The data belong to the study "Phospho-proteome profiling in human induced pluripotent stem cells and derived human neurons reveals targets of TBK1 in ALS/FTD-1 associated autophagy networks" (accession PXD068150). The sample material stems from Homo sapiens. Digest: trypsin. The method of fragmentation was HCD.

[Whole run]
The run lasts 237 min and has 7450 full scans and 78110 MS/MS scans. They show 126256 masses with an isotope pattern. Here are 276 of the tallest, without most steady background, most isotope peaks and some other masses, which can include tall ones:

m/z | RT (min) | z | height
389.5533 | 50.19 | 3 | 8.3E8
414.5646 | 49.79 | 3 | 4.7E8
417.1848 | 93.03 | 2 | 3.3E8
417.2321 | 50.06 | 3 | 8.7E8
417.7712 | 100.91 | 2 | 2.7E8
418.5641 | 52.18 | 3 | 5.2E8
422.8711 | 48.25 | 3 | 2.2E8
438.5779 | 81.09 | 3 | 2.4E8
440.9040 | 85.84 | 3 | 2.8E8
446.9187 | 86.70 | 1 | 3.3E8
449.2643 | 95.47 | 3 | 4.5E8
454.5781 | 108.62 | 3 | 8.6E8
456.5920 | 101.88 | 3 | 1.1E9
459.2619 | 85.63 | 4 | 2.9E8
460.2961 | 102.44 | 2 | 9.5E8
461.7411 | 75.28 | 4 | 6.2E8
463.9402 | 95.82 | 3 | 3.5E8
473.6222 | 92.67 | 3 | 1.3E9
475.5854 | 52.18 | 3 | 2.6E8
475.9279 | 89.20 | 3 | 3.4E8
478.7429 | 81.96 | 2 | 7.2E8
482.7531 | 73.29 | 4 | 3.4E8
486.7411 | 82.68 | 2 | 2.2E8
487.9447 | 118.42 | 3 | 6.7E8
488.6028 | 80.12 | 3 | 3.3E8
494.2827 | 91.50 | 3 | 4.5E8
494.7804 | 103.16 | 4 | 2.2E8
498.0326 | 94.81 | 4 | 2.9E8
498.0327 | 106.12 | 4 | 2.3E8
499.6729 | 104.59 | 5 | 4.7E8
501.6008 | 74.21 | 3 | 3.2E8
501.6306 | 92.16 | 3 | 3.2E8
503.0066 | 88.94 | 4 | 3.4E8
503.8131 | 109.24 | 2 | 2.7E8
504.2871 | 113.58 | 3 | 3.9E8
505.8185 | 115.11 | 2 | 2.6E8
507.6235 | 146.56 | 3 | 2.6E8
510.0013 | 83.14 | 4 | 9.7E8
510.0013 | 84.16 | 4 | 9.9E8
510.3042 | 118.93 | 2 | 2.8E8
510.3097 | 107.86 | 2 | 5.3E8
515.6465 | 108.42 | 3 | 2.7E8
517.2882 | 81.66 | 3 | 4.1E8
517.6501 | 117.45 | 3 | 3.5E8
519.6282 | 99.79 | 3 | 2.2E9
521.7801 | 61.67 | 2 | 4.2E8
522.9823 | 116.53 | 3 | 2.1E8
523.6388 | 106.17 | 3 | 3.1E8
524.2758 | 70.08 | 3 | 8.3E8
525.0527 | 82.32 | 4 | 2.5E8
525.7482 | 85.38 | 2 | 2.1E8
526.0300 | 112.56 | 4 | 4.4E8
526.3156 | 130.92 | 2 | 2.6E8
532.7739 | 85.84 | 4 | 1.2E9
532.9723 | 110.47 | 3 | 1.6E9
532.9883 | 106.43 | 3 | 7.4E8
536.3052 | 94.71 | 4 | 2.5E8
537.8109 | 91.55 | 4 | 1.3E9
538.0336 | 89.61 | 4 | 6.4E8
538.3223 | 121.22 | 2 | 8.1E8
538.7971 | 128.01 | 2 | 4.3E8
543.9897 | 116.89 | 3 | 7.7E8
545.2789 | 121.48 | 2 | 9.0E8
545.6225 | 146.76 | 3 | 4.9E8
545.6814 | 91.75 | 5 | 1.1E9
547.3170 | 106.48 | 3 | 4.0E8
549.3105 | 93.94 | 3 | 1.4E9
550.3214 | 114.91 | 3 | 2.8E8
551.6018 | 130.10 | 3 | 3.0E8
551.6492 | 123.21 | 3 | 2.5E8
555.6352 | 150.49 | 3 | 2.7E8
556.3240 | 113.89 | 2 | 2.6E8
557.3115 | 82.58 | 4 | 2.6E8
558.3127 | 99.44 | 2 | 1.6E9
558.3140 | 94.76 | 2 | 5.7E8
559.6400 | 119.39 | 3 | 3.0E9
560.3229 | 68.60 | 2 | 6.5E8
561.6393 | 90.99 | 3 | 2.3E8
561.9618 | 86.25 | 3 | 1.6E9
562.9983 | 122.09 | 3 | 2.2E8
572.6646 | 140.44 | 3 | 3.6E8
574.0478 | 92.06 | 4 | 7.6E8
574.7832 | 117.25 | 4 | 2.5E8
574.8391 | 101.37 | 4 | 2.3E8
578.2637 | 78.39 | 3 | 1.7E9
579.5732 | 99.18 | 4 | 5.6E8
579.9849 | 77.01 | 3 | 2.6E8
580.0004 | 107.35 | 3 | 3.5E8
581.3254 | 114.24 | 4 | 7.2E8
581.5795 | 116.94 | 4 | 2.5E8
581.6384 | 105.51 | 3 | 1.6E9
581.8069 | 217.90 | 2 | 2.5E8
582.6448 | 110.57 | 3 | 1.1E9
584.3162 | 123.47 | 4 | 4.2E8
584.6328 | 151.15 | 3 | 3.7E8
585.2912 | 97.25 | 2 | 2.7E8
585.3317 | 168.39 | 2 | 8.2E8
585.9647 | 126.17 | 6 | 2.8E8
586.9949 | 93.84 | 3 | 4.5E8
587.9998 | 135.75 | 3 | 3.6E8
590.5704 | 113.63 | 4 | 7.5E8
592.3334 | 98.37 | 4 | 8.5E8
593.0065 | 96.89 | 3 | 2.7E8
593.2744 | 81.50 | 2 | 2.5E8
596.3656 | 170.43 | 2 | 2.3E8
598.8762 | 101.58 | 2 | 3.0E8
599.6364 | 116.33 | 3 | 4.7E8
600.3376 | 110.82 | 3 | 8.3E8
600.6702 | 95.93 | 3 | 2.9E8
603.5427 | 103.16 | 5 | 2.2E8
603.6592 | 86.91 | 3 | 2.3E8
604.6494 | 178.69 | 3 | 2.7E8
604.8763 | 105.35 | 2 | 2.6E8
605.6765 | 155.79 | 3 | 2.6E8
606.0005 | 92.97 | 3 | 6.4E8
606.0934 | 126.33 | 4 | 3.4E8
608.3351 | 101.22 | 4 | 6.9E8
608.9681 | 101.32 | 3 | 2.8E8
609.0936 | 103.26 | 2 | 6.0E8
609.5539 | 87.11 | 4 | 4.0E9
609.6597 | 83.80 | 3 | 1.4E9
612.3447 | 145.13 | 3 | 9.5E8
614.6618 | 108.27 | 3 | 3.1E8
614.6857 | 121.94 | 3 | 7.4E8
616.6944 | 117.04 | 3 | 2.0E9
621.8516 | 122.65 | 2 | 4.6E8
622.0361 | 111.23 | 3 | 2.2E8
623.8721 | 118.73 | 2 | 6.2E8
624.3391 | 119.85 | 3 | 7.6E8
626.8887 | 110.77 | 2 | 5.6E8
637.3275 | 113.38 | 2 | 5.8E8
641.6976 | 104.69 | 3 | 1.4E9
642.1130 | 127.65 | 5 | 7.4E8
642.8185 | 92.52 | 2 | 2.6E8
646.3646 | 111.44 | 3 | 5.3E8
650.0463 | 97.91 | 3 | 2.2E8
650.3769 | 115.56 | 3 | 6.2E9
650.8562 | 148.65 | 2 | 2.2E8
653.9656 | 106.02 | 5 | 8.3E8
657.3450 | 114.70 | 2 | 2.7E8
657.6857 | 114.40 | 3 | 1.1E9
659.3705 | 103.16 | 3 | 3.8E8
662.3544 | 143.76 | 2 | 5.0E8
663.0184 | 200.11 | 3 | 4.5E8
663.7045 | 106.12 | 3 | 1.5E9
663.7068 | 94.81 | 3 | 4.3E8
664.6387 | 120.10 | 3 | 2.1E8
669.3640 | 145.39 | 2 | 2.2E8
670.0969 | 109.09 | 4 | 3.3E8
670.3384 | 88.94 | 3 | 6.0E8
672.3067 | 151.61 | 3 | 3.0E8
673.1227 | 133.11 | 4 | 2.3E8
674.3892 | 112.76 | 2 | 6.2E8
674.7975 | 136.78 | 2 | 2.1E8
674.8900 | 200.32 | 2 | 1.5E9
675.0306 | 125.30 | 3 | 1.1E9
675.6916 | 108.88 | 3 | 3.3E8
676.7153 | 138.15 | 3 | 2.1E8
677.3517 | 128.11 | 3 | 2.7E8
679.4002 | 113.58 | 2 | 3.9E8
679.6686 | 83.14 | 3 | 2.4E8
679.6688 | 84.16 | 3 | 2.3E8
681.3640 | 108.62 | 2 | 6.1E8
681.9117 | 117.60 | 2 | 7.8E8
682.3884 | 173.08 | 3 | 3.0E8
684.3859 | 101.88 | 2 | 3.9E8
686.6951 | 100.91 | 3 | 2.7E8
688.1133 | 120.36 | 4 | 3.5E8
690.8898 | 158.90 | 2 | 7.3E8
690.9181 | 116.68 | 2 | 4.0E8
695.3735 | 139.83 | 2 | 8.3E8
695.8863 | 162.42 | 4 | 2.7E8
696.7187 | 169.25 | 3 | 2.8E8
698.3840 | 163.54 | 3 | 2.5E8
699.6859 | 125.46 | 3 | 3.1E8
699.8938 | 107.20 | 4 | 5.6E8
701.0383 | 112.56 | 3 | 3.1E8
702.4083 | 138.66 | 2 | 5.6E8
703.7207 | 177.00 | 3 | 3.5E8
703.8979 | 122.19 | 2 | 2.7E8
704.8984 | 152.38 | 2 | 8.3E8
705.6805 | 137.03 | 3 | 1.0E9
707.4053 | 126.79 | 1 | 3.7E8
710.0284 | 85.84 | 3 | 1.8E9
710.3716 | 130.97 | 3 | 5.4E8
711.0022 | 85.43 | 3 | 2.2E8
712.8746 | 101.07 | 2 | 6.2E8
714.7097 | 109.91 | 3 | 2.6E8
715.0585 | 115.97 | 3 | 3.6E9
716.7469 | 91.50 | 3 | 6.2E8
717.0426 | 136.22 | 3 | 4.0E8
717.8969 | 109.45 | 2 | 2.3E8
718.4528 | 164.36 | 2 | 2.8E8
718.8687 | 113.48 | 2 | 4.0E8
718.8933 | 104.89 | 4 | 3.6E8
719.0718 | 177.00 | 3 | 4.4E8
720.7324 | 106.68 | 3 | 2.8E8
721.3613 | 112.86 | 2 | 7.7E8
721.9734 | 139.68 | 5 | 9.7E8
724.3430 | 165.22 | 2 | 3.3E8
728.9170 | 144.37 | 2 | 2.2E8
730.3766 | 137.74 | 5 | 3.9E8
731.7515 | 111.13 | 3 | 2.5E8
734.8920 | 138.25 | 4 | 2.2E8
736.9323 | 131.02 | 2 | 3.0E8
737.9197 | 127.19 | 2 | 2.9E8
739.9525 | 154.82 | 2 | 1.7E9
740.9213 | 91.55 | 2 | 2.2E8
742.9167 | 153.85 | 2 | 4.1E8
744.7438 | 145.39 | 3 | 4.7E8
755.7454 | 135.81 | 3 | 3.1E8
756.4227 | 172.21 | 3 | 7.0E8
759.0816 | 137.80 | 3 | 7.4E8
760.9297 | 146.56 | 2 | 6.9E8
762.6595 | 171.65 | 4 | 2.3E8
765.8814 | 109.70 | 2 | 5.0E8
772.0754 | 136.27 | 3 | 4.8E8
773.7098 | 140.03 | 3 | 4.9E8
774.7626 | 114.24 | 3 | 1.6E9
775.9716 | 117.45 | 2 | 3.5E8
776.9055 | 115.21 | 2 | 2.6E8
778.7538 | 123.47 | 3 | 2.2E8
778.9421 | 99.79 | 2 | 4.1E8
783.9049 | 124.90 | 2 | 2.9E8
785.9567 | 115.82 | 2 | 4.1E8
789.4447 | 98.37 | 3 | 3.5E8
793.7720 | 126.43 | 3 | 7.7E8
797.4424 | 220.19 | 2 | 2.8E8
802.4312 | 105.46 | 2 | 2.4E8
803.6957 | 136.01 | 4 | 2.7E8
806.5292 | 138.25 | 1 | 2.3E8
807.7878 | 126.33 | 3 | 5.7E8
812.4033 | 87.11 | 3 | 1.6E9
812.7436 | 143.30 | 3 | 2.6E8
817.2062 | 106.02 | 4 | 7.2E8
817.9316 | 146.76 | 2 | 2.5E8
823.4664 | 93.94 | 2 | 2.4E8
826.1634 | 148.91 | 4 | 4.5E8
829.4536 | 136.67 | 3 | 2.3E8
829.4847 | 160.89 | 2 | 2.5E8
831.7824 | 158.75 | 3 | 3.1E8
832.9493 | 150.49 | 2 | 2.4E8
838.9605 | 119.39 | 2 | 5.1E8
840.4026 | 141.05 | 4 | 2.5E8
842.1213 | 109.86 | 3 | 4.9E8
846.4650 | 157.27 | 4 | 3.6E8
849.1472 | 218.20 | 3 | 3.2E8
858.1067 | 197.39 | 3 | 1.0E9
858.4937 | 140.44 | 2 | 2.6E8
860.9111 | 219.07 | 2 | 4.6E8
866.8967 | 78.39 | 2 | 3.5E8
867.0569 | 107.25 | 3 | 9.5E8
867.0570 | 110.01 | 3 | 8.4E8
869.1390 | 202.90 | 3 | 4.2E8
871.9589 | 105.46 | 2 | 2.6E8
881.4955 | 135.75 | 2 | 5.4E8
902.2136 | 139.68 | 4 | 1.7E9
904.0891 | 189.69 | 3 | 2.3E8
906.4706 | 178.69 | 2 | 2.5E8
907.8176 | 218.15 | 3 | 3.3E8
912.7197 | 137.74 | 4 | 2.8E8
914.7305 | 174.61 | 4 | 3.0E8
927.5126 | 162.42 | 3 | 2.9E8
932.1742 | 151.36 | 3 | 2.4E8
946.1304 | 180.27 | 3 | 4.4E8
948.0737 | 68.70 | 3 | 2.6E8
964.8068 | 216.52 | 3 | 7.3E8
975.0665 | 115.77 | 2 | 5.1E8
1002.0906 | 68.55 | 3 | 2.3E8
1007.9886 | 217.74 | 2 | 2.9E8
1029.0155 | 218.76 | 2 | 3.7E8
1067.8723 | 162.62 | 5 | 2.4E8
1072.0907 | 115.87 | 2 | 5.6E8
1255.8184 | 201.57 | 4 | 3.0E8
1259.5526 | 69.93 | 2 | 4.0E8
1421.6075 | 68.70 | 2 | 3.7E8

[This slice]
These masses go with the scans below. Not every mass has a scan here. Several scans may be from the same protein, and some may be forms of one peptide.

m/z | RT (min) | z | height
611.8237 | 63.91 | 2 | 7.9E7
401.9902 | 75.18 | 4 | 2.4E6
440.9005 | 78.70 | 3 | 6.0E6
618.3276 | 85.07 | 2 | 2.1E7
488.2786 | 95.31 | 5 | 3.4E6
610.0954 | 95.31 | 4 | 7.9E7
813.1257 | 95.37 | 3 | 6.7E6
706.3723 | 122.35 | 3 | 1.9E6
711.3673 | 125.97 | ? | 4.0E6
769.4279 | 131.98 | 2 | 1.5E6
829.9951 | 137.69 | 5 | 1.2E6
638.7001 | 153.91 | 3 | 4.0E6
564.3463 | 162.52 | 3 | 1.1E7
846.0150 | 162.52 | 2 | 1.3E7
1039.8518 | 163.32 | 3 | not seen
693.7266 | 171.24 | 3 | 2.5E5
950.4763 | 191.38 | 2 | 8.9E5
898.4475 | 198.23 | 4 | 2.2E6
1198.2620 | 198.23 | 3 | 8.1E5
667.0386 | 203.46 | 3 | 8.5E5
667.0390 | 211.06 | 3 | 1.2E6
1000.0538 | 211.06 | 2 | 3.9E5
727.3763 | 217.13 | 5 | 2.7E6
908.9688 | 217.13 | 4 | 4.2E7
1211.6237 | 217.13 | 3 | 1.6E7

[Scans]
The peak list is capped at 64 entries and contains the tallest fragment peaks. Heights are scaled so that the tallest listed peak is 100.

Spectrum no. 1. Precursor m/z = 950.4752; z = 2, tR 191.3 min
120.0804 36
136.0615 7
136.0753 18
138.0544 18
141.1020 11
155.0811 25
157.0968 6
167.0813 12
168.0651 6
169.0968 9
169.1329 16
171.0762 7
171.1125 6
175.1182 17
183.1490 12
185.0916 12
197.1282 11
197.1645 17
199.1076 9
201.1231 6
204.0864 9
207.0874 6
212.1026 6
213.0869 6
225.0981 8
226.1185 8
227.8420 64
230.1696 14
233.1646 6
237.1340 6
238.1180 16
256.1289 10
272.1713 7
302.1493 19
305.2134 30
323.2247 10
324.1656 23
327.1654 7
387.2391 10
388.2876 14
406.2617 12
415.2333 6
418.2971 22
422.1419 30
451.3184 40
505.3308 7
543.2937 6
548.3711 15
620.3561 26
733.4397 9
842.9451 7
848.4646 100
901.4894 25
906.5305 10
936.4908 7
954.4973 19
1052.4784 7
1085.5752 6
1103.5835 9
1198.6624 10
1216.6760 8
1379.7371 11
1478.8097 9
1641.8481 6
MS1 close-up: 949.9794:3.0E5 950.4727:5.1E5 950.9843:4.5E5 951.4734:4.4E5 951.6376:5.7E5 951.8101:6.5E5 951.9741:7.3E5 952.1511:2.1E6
First choice: (+304.21)-TVDLDPGTLYVHS(+79.97)V
Match confidence: secure, 99%
Could also be: none
From: Cationic amino acid transporter 3 (SLC7A3, Q8WY07)
Peak labels: 848.46 b5; 305.21 tag ion; 422.14 y3; 620.36 b3; 901.49 p-H3PO4++; 324.17 y3-H3PO4; 954.50 y9-H3PO4; 136.08 Imm-Y; 238.12 int PGT-H2O; 406.26 b1; 1379.74 b10; 256.13 int PGT; 1198.66 b9-H2O; 733.44 b4; 1478.81 b11; 1103.58 b8; 1216.68 b9; 842.95 b13-H3PO4++; 1052.48 y9; 505.33 b2; 1085.58 b8-H2O

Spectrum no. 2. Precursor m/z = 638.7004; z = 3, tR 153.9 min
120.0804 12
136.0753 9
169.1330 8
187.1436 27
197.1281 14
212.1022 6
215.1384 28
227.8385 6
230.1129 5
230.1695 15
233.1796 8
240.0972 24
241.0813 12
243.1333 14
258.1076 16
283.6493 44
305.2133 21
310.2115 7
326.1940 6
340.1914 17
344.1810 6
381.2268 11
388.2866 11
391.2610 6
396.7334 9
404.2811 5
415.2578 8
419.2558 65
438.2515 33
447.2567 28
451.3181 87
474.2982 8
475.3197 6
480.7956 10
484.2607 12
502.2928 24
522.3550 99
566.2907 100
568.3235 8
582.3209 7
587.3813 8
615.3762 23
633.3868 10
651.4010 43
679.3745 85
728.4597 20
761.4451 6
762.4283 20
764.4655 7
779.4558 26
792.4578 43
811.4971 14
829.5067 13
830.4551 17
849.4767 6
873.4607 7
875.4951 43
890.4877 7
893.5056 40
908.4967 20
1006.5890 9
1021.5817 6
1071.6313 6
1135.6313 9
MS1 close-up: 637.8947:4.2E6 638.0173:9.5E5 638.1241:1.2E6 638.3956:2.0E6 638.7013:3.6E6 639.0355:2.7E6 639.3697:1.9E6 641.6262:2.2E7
First choice: (+304.21)-NM(+15.99)LLTLEQEAK(+304.21)
Match confidence: secure, 99%
Could also be: none
From: Large ribosomal subunit protein uL29m (MRPL47, Q9HD33)
Peak labels: 566.29 b2; 522.36 y2; 451.32 y1; 679.37 b3; 419.26 b1; 651.40 y3; 875.50 b5-H2O; 792.46 b4; 893.51 b5; 215.14 int LT; 187.14 int LT-CO; 779.46 y4; 502.29 y6-H2O++; 240.10 int EQ-H2O; 615.38 b3-CH4SO; 305.21 tag ion; 762.43 y4-NH3; 908.50 y5; 728.46 b4-CH4SO; 258.11 int EQ; 197.13 int LT-H2O; 243.13 int LE; 829.51 b5-CH4SO; 381.23 y4-H2O++; 633.39 y3-H2O; 1006.59 b6; 1135.63 b7; 764.47 a4; 890.49 y5-H2O; 344.18 int TLE; 1071.63 b7-CH4SO; 761.45 y4-H2O; 391.26 a1; 1021.58 y6; 230.11 int EQ-CO

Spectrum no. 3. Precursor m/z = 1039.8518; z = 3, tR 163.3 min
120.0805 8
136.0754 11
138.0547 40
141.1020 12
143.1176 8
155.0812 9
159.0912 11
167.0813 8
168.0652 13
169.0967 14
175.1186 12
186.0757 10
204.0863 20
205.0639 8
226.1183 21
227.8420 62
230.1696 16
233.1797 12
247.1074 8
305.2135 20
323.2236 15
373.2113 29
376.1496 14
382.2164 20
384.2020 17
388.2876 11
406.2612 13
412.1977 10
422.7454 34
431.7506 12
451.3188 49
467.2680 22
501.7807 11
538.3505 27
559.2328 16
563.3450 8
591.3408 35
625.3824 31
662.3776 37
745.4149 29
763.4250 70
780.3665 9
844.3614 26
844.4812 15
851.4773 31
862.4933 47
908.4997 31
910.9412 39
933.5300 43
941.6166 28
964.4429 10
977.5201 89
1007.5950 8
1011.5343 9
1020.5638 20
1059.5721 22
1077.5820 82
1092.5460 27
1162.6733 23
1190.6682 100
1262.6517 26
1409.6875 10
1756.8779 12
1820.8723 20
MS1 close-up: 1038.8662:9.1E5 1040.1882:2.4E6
First choice: unknown

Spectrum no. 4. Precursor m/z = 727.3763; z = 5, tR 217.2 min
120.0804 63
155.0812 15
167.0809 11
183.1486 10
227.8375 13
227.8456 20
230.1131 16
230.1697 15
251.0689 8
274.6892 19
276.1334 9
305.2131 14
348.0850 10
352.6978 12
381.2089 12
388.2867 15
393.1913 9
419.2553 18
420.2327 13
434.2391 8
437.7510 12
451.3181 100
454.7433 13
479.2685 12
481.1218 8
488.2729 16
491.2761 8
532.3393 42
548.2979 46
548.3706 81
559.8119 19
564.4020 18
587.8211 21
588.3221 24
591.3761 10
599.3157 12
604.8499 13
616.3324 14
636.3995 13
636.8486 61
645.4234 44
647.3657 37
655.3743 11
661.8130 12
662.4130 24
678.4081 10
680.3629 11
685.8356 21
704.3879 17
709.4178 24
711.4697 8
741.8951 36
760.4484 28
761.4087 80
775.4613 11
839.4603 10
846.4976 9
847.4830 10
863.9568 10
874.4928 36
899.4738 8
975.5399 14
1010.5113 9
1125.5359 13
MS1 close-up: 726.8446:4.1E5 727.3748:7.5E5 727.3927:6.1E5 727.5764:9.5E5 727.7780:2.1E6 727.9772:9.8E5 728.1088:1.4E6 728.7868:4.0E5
First choice: (+304.21)-DAGVGGLTQAGFLSGELALNSPGPLS(+79.97)PSGM(+15.99)K(+304.21)
Match confidence: secure, 98%
Could also be: none
From: Transcription factor E2-alpha (TCF3, P15923)
Peak labels: 451.32 y1; 761.41 b6; 120.08 Imm-F; 636.85 y10-H3PO4++; 548.30 b3; 647.37 b4; 874.49 b7; 588.32 y9-H3PO4++; 685.84 y10++; 559.81 y8-H3PO4++; 704.39 b5; 230.11 int TQ; 155.08 int PG; 975.54 b8; 305.21 tag ion; 420.23 y5++; 454.74 y6-H3PO4++; 655.37 y3; 775.46 y5-CH4SO; 680.36 y11-H3PO4++; 839.46 y5; 591.38 y3-CH4SO; 678.41 y4-CH4SO; 276.13 int AGF; 846.50 a7; 491.28 b2

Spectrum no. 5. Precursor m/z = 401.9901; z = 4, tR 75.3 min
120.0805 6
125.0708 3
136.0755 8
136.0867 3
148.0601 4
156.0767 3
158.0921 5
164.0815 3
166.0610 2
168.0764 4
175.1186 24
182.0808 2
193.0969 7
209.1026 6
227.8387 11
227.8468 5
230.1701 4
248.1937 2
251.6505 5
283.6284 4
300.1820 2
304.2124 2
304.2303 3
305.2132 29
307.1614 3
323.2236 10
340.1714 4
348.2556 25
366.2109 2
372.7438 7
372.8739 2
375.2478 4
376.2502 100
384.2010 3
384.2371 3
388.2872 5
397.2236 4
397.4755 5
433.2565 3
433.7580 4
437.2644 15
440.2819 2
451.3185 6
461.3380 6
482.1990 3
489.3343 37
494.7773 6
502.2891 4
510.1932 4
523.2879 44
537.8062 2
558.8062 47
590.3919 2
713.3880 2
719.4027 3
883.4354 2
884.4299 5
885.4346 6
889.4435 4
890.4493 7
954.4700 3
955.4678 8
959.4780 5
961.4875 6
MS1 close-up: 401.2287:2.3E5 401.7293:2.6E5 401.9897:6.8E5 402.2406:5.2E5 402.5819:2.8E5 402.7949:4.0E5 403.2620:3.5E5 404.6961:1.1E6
First choice: (+304.21)-AIAGDEHK(+304.21)R
Match confidence: secure, 99%
Could also be: none
From: Serine/threonine-protein phosphatase 5 (PPP5C, P53041)
Peak labels: 376.25 b1; 558.81 y7++; 523.29 y6++; 489.33 b2; 305.21 tag ion; 348.26 a1; 175.12 y1; 437.26 y4++; 372.74 y3++; 461.34 a2; 494.78 y5++; 158.09 y1-NH3; 304.21 y2++; 590.39 y2-NH3; 372.87 y7+++

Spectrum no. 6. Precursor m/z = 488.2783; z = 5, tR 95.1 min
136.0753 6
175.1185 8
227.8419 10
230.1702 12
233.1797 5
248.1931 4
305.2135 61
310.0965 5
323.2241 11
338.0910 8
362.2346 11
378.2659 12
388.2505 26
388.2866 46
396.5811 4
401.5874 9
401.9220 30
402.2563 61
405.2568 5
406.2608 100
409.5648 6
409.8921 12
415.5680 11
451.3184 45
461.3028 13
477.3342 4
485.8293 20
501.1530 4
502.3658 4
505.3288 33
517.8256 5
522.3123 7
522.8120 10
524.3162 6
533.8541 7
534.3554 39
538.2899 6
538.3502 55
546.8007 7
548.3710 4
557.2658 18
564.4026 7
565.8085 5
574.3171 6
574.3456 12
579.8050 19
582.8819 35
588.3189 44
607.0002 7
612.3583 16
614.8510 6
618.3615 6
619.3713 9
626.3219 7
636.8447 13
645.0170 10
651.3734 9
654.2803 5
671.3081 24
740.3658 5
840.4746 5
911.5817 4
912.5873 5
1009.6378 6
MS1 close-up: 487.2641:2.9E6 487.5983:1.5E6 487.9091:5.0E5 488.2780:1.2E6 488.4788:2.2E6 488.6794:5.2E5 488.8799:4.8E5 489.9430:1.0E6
First choice: (+304.21)-TVNSTRET(+79.97)PPK(+304.21)SK(+304.21)
Match confidence: favoured, 75%
Could also be: (+304.21)-TVNS(+79.97)TRETPPK(+304.21)SK(+304.21) [outside chance, 15%]; (+304.21)-TVNST(+79.97)RETPPK(+304.21)SK(+304.21) [outside chance, 5%]
From: Heterochromatin protein 1-binding protein 3 (HP1BP3, Q5SSJ5)
Peak labels (first sequence): 406.26 b1; 305.21 tag ion; 538.35 y2; 451.32 y1; 588.32 b8-H3PO4++; 534.36 y4++; 582.88 y5++; 505.33 b2; 485.83 y3++; 636.84 b9-H3PO4++; 378.27 a1; 645.02 y11+++; 619.37 b3; 607.00 y10+++; 546.80 b7++; 538.29 b7-NH3++; 477.33 a2

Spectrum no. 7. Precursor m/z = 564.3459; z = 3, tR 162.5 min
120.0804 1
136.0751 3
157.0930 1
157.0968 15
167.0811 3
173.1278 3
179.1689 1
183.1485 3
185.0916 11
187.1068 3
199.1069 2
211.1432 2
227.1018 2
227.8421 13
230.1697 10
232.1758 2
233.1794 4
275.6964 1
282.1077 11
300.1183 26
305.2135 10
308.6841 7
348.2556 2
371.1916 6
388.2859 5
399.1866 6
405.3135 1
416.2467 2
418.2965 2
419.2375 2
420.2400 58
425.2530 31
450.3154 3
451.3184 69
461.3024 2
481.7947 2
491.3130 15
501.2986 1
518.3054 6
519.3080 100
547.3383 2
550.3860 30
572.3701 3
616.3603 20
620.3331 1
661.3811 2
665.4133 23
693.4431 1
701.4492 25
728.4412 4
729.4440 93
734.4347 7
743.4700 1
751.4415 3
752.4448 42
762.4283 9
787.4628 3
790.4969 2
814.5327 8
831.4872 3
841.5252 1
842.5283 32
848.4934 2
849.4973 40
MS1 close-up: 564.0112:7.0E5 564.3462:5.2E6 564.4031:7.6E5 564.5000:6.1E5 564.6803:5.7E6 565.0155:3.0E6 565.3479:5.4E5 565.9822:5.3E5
First choice: (+304.21)-DVPLLPSDVK(+304.21)
Match confidence: secure, 99%
Could also be: none
From: Helicase MOV-10 (MOV10, Q9HCE1)
Peak labels: 519.31 b2; 729.44 b4; 451.32 y1; 420.24 b1; 752.44 y4; 849.50 y5; 842.53 b5; 425.25 y5++; 550.39 y2; 300.12 int PSD; 701.45 a4; 665.41 y3; 616.36 b3; 157.10 int PS-CO; 491.31 a2; 282.11 int PSD-H2O; 185.09 int PS; 305.21 tag ion; 814.53 a5; 734.43 y4-H2O; 399.19 int PSDV; 831.49 y5-H2O; 167.08 int PS-H2O; 183.15 int PL-CO; 211.14 int PL; 416.25 y5-H2O++; 481.79 y6++; 275.70 y2++; 501.30 b2-H2O

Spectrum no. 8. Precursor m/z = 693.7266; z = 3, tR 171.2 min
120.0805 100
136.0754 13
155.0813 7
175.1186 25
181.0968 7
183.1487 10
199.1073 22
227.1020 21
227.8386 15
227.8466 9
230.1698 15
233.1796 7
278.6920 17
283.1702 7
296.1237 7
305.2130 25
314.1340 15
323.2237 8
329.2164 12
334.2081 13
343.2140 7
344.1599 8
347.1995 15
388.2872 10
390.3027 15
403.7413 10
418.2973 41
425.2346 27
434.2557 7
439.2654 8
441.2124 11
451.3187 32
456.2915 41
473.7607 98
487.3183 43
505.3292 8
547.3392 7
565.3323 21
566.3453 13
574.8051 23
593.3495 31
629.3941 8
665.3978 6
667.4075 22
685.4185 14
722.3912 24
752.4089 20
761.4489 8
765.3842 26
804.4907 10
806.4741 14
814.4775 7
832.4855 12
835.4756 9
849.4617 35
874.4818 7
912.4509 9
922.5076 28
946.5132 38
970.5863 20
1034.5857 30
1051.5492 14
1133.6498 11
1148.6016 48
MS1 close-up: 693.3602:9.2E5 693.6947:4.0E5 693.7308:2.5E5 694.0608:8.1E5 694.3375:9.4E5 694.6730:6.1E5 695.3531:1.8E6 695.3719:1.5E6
First choice: (+304.21)-IM(+15.99)QLLDVPPGEDK(+304.21)
Match confidence: secure, 99%
Could also be: none
From: Phenylalanine--tRNA ligase beta subunit (FARSB, Q9NSD9)
Peak labels: 473.76 y6++; 418.30 b1; 946.51 y6; 849.46 y5; 451.32 y1; 1034.59 b6; 425.23 y5++; 305.21 tag ion; 565.33 b2; 970.59 b6-CH4SO; 752.41 y4; 390.30 a1; 806.47 b4; 566.35 y2; 1133.65 b7; 629.39 b3-CH4SO; 665.40 a3

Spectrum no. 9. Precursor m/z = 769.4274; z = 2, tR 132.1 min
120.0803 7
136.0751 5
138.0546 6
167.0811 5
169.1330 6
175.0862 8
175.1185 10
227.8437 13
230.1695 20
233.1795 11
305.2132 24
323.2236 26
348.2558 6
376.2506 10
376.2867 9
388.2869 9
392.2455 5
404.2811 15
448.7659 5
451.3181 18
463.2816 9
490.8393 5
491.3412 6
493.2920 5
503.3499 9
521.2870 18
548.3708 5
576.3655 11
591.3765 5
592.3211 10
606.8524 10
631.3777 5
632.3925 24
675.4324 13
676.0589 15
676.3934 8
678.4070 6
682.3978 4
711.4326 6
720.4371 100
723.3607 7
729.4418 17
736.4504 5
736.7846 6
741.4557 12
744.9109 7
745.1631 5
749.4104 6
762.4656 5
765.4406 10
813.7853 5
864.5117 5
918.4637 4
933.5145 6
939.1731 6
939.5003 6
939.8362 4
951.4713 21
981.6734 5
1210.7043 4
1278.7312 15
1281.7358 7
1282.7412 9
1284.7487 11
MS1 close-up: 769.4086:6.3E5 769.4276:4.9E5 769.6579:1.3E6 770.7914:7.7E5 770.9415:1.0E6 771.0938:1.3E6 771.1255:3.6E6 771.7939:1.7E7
First choice: (+304.21)-ASLVSSAS(+79.97)K(+304.21)
Match confidence: favoured, 75%
Could also be: (+304.21)-ASLVSS(+79.97)ASK(+304.21) [outside chance, 25%]
From: Claspin (CLSPN, Q9HAW4)
Peak labels (first sequence): 720.44 p-H3PO4++; 305.21 tag ion; 451.32 y1; 675.43 b4; 576.37 b3; 765.44 y5-H3PO4; 376.25 b1; 463.28 b2; 678.41 y4-H3PO4; 348.26 a1; 548.37 a3; 864.51 y6-H3PO4; 762.47 b5; 591.38 y3-H3PO4

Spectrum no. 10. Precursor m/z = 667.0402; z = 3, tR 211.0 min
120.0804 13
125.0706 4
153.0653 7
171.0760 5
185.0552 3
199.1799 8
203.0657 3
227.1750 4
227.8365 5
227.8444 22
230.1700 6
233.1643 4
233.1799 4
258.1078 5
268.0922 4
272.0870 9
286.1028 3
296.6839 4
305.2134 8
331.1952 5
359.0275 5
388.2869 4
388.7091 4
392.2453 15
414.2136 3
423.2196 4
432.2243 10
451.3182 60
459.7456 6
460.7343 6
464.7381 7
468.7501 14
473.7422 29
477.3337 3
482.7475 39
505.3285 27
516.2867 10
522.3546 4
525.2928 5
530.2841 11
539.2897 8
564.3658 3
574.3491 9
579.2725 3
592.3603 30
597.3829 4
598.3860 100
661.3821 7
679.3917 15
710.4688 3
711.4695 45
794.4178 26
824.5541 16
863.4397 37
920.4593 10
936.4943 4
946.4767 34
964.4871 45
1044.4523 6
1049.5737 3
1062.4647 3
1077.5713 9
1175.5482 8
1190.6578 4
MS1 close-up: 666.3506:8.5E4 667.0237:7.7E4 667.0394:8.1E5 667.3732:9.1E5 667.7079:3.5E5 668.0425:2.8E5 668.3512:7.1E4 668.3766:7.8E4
First choice: (+304.21)-SLSSDS(+79.97)TLLLFK(+304.21)
Match confidence: secure, 98%
Could also be: none
From: Claspin (CLSPN, Q9HAW4)
Peak labels: 598.39 y2; 451.32 y1; 964.49 b7-H3PO4; 711.47 y3; 863.44 b6-H3PO4; 592.36 b3; 505.33 b2; 794.42 b5; 824.55 y4; 392.25 b1; 679.39 b4; 120.08 Imm-F; 1077.57 b8-H3PO4; 574.35 b3-H2O; 305.21 tag ion; 199.18 int LL-CO; 1175.55 b8; 661.38 b4-H2O; 1044.45 b7-H2O; 227.18 int LL; 1190.66 b9-H3PO4; 203.07 int SD; 1062.46 b7; 477.33 a2; 564.37 a3; 185.06 int SD-H2O

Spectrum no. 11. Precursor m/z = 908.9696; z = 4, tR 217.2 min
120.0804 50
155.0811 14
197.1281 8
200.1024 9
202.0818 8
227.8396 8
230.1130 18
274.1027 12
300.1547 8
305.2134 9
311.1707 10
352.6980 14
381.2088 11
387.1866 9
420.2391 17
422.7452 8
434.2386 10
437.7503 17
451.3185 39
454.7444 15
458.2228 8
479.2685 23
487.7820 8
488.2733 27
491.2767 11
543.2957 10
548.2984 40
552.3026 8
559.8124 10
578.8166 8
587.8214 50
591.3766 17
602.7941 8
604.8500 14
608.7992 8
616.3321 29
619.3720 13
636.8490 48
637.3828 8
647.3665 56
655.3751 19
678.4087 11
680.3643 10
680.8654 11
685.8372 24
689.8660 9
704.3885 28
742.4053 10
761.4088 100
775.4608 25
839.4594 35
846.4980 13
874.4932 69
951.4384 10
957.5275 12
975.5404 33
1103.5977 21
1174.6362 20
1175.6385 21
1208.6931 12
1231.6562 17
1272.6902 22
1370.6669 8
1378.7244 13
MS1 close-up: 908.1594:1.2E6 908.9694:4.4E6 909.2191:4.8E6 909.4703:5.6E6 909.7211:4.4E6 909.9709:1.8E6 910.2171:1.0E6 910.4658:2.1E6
The same neutral mass as scan 4, in a different charge state and at about the same time. The peaks in common include scan 4's b5, b6, b7, b8, y1, y3, y5 and y10++.
First choice: (+304.21)-DAGVGGLTQAGFLSGELALNSPGPLS(+79.97)PSGM(+15.99)K(+304.21)
Match confidence: secure, 99%
Could also be: none
From: Transcription factor E2-alpha (TCF3, P15923)
Peak labels: 761.41 b6; 874.49 b7; 647.37 b4; 120.08 Imm-F; 636.85 y10-H3PO4++; 548.30 b3; 451.32 y1; 839.46 y5; 975.54 b8; 704.39 b5; 775.46 y5-CH4SO; 685.84 y10++; 1272.69 y10-H3PO4; 1175.64 y9-H3PO4; 1103.60 b9; 1174.64 b10; 655.38 y3; 230.11 int TQ; 1231.66 b11; 420.24 b1; 591.38 y3-CH4SO; 454.74 y6-H3PO4++; 155.08 int PG; 619.37 a4; 1378.72 b12; 846.50 a7; 957.53 b8-H2O; 274.10 int SGE; 491.28 b2; 680.87 y11-H3PO4++ isotope; 678.41 y4-CH4SO; 742.41 y4; 559.81 y8-H3PO4++; 680.36 y11-H3PO4++; 305.21 tag ion; 387.19 int LSGE; 200.10 int QA; 300.15 int GEL; 608.80 y8++; 202.08 int NS; 1370.67 y10

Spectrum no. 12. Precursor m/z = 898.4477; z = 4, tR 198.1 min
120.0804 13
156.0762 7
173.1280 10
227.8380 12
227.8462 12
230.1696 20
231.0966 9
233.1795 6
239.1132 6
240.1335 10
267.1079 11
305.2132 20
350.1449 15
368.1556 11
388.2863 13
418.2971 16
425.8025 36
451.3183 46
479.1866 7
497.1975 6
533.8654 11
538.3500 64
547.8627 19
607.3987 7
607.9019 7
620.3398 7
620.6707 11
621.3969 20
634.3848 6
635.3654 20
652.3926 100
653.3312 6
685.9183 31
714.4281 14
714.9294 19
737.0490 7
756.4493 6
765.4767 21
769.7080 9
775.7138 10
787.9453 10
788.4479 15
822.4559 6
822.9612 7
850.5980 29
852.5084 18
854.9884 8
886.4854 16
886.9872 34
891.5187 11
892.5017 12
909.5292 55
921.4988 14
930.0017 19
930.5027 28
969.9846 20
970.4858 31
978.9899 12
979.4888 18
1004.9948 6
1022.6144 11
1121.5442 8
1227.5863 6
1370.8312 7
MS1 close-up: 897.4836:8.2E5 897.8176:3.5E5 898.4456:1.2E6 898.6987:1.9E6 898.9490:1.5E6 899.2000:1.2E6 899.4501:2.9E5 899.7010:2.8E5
First choice: (+304.21)-LK(+304.21)PFFEGM(+15.99)S(+79.97)QSSS(+79.97)QTEIGSLNSK(+304.21)
Match confidence: uncertain, 40%
Could also be: (+304.21)-LK(+304.21)PFFEGM(+15.99)S(+79.97)QSSSQT(+79.97)EIGSLNSK(+304.21) [outside chance, 25%]; (+304.21)-LK(+304.21)PFFEGM(+15.99)S(+79.97)QSS(+79.97)SQTEIGSLNSK(+304.21) [outside chance, 25%]; (+304.21)-LK(+304.21)PFFEGM(+15.99)S(+79.97)QS(+79.97)SSQTEIGSLNSK(+304.21) [outside chance, 5%]
From: Phosphofurin acidic cluster sorting protein 1 (PACS1, Q6VY07)
Peak labels (first sequence): 652.39 y3; 538.35 y2; 909.53 y6; 451.32 y1; 425.80 b2++; 685.92 b6++; 970.49 b11-H2O++ isotope; 850.60 b2; 930.50 b11-H3PO4++ isotope; 765.48 y4; 621.40 b5++; 635.37 y3-NH3; 969.98 b11-H2O++; 305.21 tag ion; 714.93 b7++ isotope; 547.86 b4++; 930.00 b11-H3PO4++; 979.49 b11++ isotope; 852.51 y5; 886.49 b10-H3PO4++; 418.30 b1; 788.45 b8++ isotope; 714.43 b7++; 120.08 Imm-F; 892.50 y6-NH3; 978.99 b11++; 1022.61 y7; 891.52 y6-H2O; 787.95 b8++; 231.10 int TE; 1370.83 b6; 822.96 b9-H3PO4++ isotope; 822.46 b9-H3PO4++; 634.38 y3-H2O

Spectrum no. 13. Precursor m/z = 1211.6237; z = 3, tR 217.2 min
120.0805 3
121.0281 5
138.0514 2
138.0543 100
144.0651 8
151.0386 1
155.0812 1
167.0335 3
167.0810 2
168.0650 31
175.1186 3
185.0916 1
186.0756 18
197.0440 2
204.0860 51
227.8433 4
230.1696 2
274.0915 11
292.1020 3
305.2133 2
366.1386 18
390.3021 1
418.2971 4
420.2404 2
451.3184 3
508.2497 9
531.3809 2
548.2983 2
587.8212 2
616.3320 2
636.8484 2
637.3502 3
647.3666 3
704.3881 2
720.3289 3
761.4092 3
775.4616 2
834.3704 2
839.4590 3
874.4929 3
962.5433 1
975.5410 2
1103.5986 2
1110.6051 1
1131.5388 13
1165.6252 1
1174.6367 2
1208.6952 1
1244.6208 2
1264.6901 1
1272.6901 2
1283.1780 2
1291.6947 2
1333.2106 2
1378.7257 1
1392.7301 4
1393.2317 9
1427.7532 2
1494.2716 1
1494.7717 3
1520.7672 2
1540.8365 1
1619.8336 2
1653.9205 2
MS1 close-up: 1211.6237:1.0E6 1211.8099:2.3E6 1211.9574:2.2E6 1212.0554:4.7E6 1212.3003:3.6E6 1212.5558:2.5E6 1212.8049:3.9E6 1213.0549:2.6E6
Same neutral mass as scan 11, in a different charge state and at about the same time. The peaks in common include that scan's b6, b7, b8, b9, b10, b12, y1 and y5.
First choice: (+304.21)-DAGVGGLTQAGFLSGELALNSPGPLS(+79.97)PSGM(+15.99)K(+304.21)
Match confidence: probable, 85%
Could also be: none
From: Transcription factor E2-alpha (TCF3, P15923)
Peak labels: 761.41 b6; 451.32 y1; 839.46 y5; 120.08 Imm-F; 874.49 b7; 647.37 b4; 637.35 y10-H3PO4++ isotope; 305.21 tag ion; 1174.64 b10; 636.85 y10-H3PO4++; 775.46 y5-CH4SO; 1103.60 b9; 975.54 b8; 1272.69 y10-H3PO4; 420.24 b1; 548.30 b3; 704.39 b5; 1378.73 b12

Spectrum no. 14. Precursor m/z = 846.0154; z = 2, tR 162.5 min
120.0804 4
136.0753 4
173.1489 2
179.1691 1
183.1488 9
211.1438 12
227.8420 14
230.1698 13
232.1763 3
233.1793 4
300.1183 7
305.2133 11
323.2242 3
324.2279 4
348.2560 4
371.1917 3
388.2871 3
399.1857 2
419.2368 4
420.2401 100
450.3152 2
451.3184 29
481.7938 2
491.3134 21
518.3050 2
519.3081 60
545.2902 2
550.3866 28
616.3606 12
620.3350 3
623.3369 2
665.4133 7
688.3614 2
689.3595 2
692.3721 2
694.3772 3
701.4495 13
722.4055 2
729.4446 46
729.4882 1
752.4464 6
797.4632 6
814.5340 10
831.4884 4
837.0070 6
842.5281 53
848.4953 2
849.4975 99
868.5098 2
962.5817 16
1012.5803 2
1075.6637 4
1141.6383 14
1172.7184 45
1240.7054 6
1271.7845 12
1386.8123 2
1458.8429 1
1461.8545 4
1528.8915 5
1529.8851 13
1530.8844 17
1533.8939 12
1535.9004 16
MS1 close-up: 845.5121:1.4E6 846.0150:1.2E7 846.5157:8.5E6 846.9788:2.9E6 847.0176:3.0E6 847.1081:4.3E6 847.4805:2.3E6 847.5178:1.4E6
The same neutral mass as scan 7, in a different charge state and at about the same time. Recurring here: that scan's b4, b5, y1, y2, y3, y4, y5 and y6++.
First choice: (+304.21)-DVPLLPSDVK(+304.21)
Match confidence: secure, 99%
Could also be: none
From: Helicase MOV-10 (MOV10, Q9HCE1)
Peak labels: 420.24 b1; 849.50 y5; 519.31 b2; 842.53 b5; 729.44 b4; 1172.72 y8; 451.32 y1; 550.39 y2; 491.31 a2; 962.58 y6; 1141.64 b8; 701.45 a4; 616.36 b3; 211.14 int PL; 1271.78 y9; 305.21 tag ion; 814.53 a5; 183.15 int PL-CO; 300.12 int PSD; 665.41 y3; 1240.71 b9; 752.45 y4; 837.01 p-H2O++; 324.23 int PLL; 1075.66 y7; 831.49 y5-H2O; 399.19 int PSDV; 623.34 int PLLPSD; 481.79 y6++

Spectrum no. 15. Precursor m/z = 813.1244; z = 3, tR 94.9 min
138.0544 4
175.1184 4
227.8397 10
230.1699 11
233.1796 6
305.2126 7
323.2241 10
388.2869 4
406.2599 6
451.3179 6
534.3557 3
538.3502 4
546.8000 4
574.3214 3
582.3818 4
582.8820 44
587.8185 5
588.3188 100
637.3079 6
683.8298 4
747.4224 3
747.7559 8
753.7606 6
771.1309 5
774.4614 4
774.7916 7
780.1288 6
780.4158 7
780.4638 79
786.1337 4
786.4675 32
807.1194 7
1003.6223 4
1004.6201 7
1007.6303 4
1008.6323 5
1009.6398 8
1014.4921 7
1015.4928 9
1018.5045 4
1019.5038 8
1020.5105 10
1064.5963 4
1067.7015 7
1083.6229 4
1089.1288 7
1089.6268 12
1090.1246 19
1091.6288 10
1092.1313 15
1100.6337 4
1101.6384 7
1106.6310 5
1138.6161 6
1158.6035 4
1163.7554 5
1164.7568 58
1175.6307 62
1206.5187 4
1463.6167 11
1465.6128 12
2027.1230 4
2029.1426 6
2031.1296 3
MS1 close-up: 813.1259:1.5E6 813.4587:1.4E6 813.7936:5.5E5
First choice: (+304.21)-TVNSTRET(+79.97)PPK(+304.21)SK(+304.21)
Match confidence: secure, 98%
Could also be: none
From: Heterochromatin protein 1-binding protein 3 (HP1BP3, Q5SSJ5)
Peak labels: 588.32 b8-H3PO4++; 780.46 p-H3PO4+++; 1175.63 b8-H3PO4; 1164.76 y5; 582.88 y5++; 807.12 p-H2O+++; 1067.70 y4; 305.21 tag ion; 406.26 b1; 637.31 b8++; 451.32 y1; 546.80 b7++; 538.35 y2; 534.36 y4++

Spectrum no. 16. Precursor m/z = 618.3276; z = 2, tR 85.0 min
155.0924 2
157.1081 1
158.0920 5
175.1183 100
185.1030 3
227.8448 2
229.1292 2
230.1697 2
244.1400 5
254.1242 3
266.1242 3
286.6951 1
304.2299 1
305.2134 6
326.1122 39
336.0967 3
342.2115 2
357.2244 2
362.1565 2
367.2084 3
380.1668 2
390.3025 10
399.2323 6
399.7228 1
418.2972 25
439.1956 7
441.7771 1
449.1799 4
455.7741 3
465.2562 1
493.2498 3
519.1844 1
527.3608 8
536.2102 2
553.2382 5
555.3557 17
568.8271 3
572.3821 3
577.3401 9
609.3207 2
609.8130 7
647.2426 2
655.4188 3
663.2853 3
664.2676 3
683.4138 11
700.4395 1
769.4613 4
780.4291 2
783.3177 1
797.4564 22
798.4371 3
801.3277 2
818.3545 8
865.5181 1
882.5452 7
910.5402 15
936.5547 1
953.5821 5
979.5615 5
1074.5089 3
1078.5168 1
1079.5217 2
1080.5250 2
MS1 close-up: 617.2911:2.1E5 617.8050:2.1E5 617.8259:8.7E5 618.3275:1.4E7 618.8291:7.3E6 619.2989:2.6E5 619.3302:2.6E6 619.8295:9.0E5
First choice: (+304.21)-LHQNIC(+47.98)R
Match confidence: probable, 90%
Could also be: none
From: Phenylalanine--tRNA ligase beta subunit (FARSB, Q9NSD9)
Peak labels: 175.12 y1; 326.11 y2; 418.30 b1; 797.46 b4; 555.36 b2; 910.54 b5; 683.41 b3; 390.30 a1; 818.35 y6; 527.36 a2; 609.81 p-NH3++; 882.55 a5; 439.20 y3; 305.21 tag ion; 399.23 b4++; 553.24 y4; 158.09 y1-NH3; 769.46 a4; 266.12 int HQ; 664.27 y5-NH3; 455.77 b5++; 655.42 a3; 493.25 int HQNI; 380.17 int HQN; 801.33 y6-NH3; 536.21 y4-NH3; 609.32 p-H2O++; 780.43 b4-NH3; 157.11 y1-H2O

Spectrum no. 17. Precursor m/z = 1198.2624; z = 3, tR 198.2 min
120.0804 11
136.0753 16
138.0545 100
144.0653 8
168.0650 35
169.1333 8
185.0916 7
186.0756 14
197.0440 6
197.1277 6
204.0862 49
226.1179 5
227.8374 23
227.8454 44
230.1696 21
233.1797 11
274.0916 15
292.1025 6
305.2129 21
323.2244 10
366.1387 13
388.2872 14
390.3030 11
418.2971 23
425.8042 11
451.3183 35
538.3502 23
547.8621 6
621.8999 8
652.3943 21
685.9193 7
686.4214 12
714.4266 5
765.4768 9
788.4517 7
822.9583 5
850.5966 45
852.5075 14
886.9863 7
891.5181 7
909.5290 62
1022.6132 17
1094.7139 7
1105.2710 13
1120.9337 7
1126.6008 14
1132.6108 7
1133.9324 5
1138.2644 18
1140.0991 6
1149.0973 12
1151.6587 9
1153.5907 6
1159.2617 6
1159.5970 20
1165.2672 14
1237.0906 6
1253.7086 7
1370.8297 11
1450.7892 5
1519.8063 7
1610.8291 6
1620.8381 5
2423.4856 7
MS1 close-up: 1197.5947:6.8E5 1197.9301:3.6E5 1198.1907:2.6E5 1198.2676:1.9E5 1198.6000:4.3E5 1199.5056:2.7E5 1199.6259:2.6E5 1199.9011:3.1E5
First choice: (+304.21)-LK(+304.21)PFFEGM(+15.99)SQS(+79.97)S(+79.97)SQTEIGSLNSK(+304.21) at M+2
Match confidence: outside chance, 15%
Could also be: (+304.21)-LK(+304.21)PFFEGM(+15.99)SQSS(+79.97)S(+79.97)QTEIGSLNSK(+304.21) at M+2 [outside chance, 15%]; (+304.21)-LK(+304.21)PFFEGM(+15.99)S(+79.97)QSS(+79.97)SQTEIGSLNSK(+304.21) at M+2 [outside chance, 15%]; (+304.21)-LK(+304.21)PFFEGM(+15.99)S(+79.97)QS(+79.97)SSQTEIGSLNSK(+304.21) at M+2 [outside chance, 15%]
From: Phosphofurin acidic cluster sorting protein 1 (PACS1, Q6VY07), if the peptide is right
Peak labels (first sequence): 909.53 y6; 850.60 b2; 451.32 y1; 538.35 y2; 418.30 b1; 652.39 y3; 305.21 tag ion; 1022.61 y7; 852.51 y5; 686.42 b6++ isotope; 390.30 a1; 425.80 b2++; 1370.83 b6; 120.08 Imm-F; 1151.66 y8; 765.48 y4; 685.92 b6++; 1094.71 b4; 891.52 y6-H2O; 547.86 b4++; 714.43 b7++

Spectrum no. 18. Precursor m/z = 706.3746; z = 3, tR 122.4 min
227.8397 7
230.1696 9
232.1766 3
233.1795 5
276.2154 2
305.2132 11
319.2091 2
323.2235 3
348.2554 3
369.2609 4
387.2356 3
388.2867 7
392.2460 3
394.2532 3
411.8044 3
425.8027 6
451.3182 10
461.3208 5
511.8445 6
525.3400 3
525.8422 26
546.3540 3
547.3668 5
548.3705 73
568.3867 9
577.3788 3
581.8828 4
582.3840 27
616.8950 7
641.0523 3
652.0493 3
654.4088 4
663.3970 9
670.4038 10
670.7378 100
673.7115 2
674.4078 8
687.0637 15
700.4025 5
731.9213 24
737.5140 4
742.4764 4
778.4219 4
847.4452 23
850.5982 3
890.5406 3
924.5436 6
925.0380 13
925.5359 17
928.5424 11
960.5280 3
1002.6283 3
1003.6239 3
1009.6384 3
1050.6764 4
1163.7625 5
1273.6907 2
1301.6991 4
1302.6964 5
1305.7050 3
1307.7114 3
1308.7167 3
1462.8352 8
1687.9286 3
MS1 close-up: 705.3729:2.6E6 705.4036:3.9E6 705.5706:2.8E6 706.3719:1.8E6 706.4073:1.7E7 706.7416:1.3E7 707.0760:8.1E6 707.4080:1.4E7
First choice: no peptide assigned

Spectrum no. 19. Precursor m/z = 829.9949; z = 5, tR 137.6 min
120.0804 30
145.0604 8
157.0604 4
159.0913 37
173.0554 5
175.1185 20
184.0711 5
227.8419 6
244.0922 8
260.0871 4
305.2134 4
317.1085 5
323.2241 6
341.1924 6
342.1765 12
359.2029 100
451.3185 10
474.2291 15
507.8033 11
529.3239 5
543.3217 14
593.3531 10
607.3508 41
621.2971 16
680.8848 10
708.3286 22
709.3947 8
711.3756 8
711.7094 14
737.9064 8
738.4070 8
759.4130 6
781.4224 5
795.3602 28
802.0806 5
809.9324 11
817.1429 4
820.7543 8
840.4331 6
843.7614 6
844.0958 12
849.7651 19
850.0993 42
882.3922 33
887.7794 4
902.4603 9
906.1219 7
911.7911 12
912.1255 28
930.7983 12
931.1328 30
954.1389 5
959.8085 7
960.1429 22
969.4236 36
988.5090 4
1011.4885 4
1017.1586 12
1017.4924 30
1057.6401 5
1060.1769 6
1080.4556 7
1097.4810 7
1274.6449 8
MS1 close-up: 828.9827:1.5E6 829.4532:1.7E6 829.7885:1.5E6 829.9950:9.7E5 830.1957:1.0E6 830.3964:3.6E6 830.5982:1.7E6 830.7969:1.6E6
First choice: (+304.21)-GRPASLAGAQFGGSGLEDRPSSGSWGSGDQSSSSFDPSR
Match confidence: secure, 99%
Could also be: none
From: Transcription factor E2-alpha (TCF3, P15923)
Peak labels: 359.20 y3; 850.10 b24+++ isotope; 607.35 b10++; 159.09 Imm-W; 969.42 y9; 882.39 y8; 931.13 b26+++ isotope; 120.08 Imm-F; 1017.49 b29+++ isotope; 912.13 b25+++ isotope; 795.36 y7; 708.33 y6; 960.14 b27+++ isotope; 175.12 y1; 849.77 b24+++; 621.30 y5; 474.23 y4; 711.71 b19+++ isotope; 543.32 b9++; 930.80 b26+++; 342.18 y3-NH3; 1017.16 b29+++; 911.79 b25+++; 809.93 b15++; 507.80 b8++; 680.88 b11++; 709.39 b12++; 711.38 b19+++; 738.41 b13++ isotope; 145.06 int GS; 820.75 b23+++; 244.09 int DQ; 737.91 b13++; 1097.48 y10; 959.81 b27+++; 1080.46 y10-NH3; 341.19 y3-H2O; 781.42 b14++; 317.11 int GSGD; 173.06 int GD; 260.09 int SGD; 988.51 b18++; 305.21 tag ion

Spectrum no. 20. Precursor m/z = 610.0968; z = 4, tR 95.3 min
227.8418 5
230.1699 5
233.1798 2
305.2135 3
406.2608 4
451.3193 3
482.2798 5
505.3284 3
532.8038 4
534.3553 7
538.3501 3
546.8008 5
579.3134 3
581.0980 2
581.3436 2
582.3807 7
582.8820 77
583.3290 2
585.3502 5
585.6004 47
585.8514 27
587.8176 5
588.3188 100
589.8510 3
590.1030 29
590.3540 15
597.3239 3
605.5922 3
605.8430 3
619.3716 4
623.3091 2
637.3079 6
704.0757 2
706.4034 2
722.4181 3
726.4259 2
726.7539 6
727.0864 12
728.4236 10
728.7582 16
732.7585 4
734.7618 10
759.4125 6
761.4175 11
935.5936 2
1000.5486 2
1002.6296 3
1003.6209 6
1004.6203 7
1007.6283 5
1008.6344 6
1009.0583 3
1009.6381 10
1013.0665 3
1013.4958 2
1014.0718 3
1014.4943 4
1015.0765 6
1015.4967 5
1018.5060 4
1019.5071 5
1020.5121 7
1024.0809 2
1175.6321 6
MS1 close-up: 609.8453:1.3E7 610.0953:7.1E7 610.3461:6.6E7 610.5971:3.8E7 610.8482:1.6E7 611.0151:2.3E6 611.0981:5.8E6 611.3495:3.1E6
The same neutral mass as scan 15, in a different charge state and at about the same time. The peaks in common include scan 15's b1, b7++, b8++, y1, y2, y4++ and y5++.
First choice: (+304.21)-TVNSTRET(+79.97)PPK(+304.21)SK(+304.21)
Match confidence: secure, 99%
Could also be: none
From: Heterochromatin protein 1-binding protein 3 (HP1BP3, Q5SSJ5)
Peak labels: 588.32 b8-H3PO4++; 582.88 y5++; 585.60 p-H3PO4++++; 585.85 p-H3PO4++++ isotope; 534.36 y4++; 1175.63 b8-H3PO4; 637.31 b8++; 482.28 b6++; 546.80 b7++; 619.37 b3; 406.26 b1; 538.35 y2; 451.32 y1; 605.59 p-H2O++++; 505.33 b2; 305.21 tag ion; 605.84 p-NH3++++; 706.40 b4

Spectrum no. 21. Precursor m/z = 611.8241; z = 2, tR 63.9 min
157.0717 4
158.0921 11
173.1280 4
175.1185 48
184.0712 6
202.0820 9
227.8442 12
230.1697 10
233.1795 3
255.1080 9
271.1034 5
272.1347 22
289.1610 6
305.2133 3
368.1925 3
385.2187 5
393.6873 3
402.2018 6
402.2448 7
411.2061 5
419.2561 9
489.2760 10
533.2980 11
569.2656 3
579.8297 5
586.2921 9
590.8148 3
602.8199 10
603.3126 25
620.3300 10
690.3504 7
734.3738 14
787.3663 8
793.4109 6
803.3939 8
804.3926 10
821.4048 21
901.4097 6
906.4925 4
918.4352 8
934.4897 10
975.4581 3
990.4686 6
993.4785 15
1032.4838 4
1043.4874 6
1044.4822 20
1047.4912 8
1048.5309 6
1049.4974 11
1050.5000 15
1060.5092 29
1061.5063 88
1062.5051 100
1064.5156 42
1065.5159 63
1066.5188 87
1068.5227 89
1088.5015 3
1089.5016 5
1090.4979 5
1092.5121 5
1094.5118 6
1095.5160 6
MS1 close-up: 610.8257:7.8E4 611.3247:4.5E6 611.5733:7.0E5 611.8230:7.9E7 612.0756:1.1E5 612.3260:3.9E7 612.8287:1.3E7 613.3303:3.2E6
First choice: (+304.21)-NNSNSLNR
Match confidence: secure, 99%
Could also be: none
From: Serine/threonine-protein phosphatase 4 regulatory subunit 2 (PPP4R2, Q9NY27)
Peak labels: 175.12 y1; 272.13 y2-NH3; 821.40 b5; 734.37 b4; 533.30 b2; 158.09 y1-NH3; 620.33 b3; 489.28 y4; 602.82 p-H2O++; 934.49 b6; 804.39 y7; 419.26 b1; 586.29 y5-NH3; 803.39 b5-H2O; 787.37 y7-NH3; 690.35 y6; 402.24 y3; 289.16 y2; 1048.53 b7; 793.41 a5; 385.22 y3-NH3; 906.49 a6; 305.21 tag ion

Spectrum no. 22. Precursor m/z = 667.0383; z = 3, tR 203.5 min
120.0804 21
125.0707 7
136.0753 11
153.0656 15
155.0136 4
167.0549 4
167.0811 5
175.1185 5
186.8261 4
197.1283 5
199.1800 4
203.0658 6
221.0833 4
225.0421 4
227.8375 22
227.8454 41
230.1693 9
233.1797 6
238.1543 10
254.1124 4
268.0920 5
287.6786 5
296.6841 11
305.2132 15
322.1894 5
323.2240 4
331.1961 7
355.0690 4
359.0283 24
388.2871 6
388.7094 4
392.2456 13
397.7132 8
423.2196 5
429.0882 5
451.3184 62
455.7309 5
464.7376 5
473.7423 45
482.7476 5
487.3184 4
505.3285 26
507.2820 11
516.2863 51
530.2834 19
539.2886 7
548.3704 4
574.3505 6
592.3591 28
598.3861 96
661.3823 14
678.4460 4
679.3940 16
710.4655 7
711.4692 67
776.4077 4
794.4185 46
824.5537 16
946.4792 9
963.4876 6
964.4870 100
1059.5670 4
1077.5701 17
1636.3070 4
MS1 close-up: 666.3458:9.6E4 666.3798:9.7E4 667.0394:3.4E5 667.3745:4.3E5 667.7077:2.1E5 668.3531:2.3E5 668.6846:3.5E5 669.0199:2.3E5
Same precursor as scan 10, but 7 min earlier. The peaks in common include scan 10's b2, b3, b4, b5, y1, y2, y3 and y4.
First choice: (+304.21)-SLSSDS(+79.97)TLLLFK(+304.21)
Match confidence: uncertain, 60%
Could also be: (+304.21)-SLSSDST(+79.97)LLLFK(+304.21) [uncertain, 40%]
From: Claspin (CLSPN, Q9HAW4)
Peak labels (first sequence): 964.49 b7-H3PO4; 598.39 y2; 711.47 y3; 451.32 y1; 794.42 b5; 592.36 b3; 505.33 b2; 120.08 Imm-F; 1077.57 b8-H3PO4; 824.55 y4; 679.39 b4; 305.21 tag ion; 661.38 b4-H2O; 392.25 b1; 203.07 int SD; 574.35 b3-H2O; 487.32 b2-H2O; 776.41 b5-H2O

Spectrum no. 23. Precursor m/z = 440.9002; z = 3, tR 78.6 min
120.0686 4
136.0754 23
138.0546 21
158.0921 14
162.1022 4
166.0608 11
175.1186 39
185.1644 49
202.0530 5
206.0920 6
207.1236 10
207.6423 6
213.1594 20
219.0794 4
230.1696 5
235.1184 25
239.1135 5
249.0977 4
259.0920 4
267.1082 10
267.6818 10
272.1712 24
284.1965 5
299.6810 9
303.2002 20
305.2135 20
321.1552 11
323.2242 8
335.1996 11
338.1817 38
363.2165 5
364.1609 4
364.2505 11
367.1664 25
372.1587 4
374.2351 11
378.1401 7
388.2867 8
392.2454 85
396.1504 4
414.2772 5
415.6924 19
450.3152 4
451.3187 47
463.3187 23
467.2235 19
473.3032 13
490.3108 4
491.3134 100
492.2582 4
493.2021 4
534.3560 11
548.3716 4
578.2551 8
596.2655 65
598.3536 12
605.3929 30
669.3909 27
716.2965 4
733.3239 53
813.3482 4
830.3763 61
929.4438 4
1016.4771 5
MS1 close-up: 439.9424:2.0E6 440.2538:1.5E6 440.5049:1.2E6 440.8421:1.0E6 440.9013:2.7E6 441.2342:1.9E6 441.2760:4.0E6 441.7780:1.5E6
First choice: (+304.21)-SVPHEEYR
Match confidence: secure, 99%
Could also be: none
From: Myelin expression factor 2 (MYEF2, Q9P2K5)
Peak labels: 491.31 b2; 392.25 b1; 596.27 y4; 830.38 y6; 733.32 y5; 175.12 y1; 338.18 y2; 235.12 int PH; 367.17 y5++; 136.08 Imm-Y; 463.32 a2; 305.21 tag ion; 467.22 y3; 415.69 y6++; 158.09 y1-NH3; 473.30 b2-H2O; 321.16 y2-NH3; 364.25 a1; 267.11 int HE; 207.12 int PH-CO; 578.26 y4-H2O; 378.14 int HEE-H2O; 239.11 int HE-CO; 363.22 b4++; 364.16 int PHE; 396.15 int HEE; 716.30 y5-NH3; 929.44 y7; 259.09 int EE; 492.26 b6++; 813.35 y6-NH3; 493.20 int PHEE; 249.10 int HE-H2O

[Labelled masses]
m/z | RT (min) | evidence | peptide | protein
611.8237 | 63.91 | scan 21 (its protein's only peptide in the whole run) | (+304.21)-NNSNSLNR | PPP4R2 (rests on one peptide)
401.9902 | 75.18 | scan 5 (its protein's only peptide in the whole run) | (+304.21)-AIAGDEHK(+304.21)R | PPP5C (rests on one peptide)
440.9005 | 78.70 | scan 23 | (+304.21)-SVPHEEYR | MYEF2
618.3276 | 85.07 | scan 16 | (+304.21)-LHQNIC(+47.98)R | FARSB
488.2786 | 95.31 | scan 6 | (+304.21)-TVNSTRET(+79.97)PPK(+304.21)SK(+304.21) (site uncertain) | HP1BP3
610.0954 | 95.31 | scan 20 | (+304.21)-TVNSTRET(+79.97)PPK(+304.21)SK(+304.21) | HP1BP3
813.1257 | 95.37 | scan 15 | (+304.21)-TVNSTRET(+79.97)PPK(+304.21)SK(+304.21) | HP1BP3
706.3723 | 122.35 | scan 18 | not assigned | -
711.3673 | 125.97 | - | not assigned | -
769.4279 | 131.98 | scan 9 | (+304.21)-ASLVSSAS(+79.97)K(+304.21) (site uncertain) | CLSPN
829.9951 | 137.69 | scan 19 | (+304.21)-GRPASLAGAQFGGSGLEDRPSSGSWGSGDQSSSSFDPSR | TCF3
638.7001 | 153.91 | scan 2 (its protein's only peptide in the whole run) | (+304.21)-NM(+15.99)LLTLEQEAK(+304.21) | MRPL47 (rests on one peptide)
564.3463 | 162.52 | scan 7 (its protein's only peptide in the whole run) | (+304.21)-DVPLLPSDVK(+304.21) | MOV10 (rests on one peptide)
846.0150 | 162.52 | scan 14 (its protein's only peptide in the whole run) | (+304.21)-DVPLLPSDVK(+304.21) | MOV10 (rests on one peptide)
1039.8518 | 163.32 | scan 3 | not assigned | -
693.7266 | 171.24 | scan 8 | (+304.21)-IM(+15.99)QLLDVPPGEDK(+304.21) | FARSB
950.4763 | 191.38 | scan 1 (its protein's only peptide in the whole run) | (+304.21)-TVDLDPGTLYVHS(+79.97)V | SLC7A3 (rests on one peptide)
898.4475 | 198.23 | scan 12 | (+304.21)-LK(+304.21)PFFEGM(+15.99)S(+79.97)QSSS(+79.97)QTEIGSLNSK(+304.21) (site uncertain) | PACS1
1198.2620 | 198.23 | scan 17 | (+304.21)-LK(+304.21)PFFEGM(+15.99)SQS(+79.97)S(+79.97)SQTEIGSLNSK(+304.21) at M+2 (only a guess) | PACS1, if the peptide is right
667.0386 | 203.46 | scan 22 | (+304.21)-SLSSDS(+79.97)TLLLFK(+304.21) (site uncertain) | CLSPN
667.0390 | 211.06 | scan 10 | (+304.21)-SLSSDS(+79.97)TLLLFK(+304.21) | CLSPN
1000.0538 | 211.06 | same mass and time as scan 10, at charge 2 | (+304.21)-SLSSDS(+79.97)TLLLFK(+304.21) | CLSPN
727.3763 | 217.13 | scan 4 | (+304.21)-DAGVGGLTQAGFLSGELALNSPGPLS(+79.97)PSGM(+15.99)K(+304.21) | TCF3
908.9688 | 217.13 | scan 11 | (+304.21)-DAGVGGLTQAGFLSGELALNSPGPLS(+79.97)PSGM(+15.99)K(+304.21) | TCF3
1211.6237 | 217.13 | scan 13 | (+304.21)-DAGVGGLTQAGFLSGELALNSPGPLS(+79.97)PSGM(+15.99)K(+304.21) | TCF3

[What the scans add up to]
- Scans 4, 11, 13 and 19: 2 peptides of Transcription factor E2-alpha (TCF3, P15923). These scans cover residues 35-73 and 114-144 of its 654 residues.
- Scans 8 and 16: 2 peptides of Phenylalanine--tRNA ligase beta subunit (FARSB, Q9NSD9). These scans cover residues 146-152 and 518-530 of its 589 residues.
- Scans 9, 10 and 22: 2 peptides of Claspin (CLSPN, Q9HAW4). These scans cover residues 718-729 and 816-824 of its 1339 residues.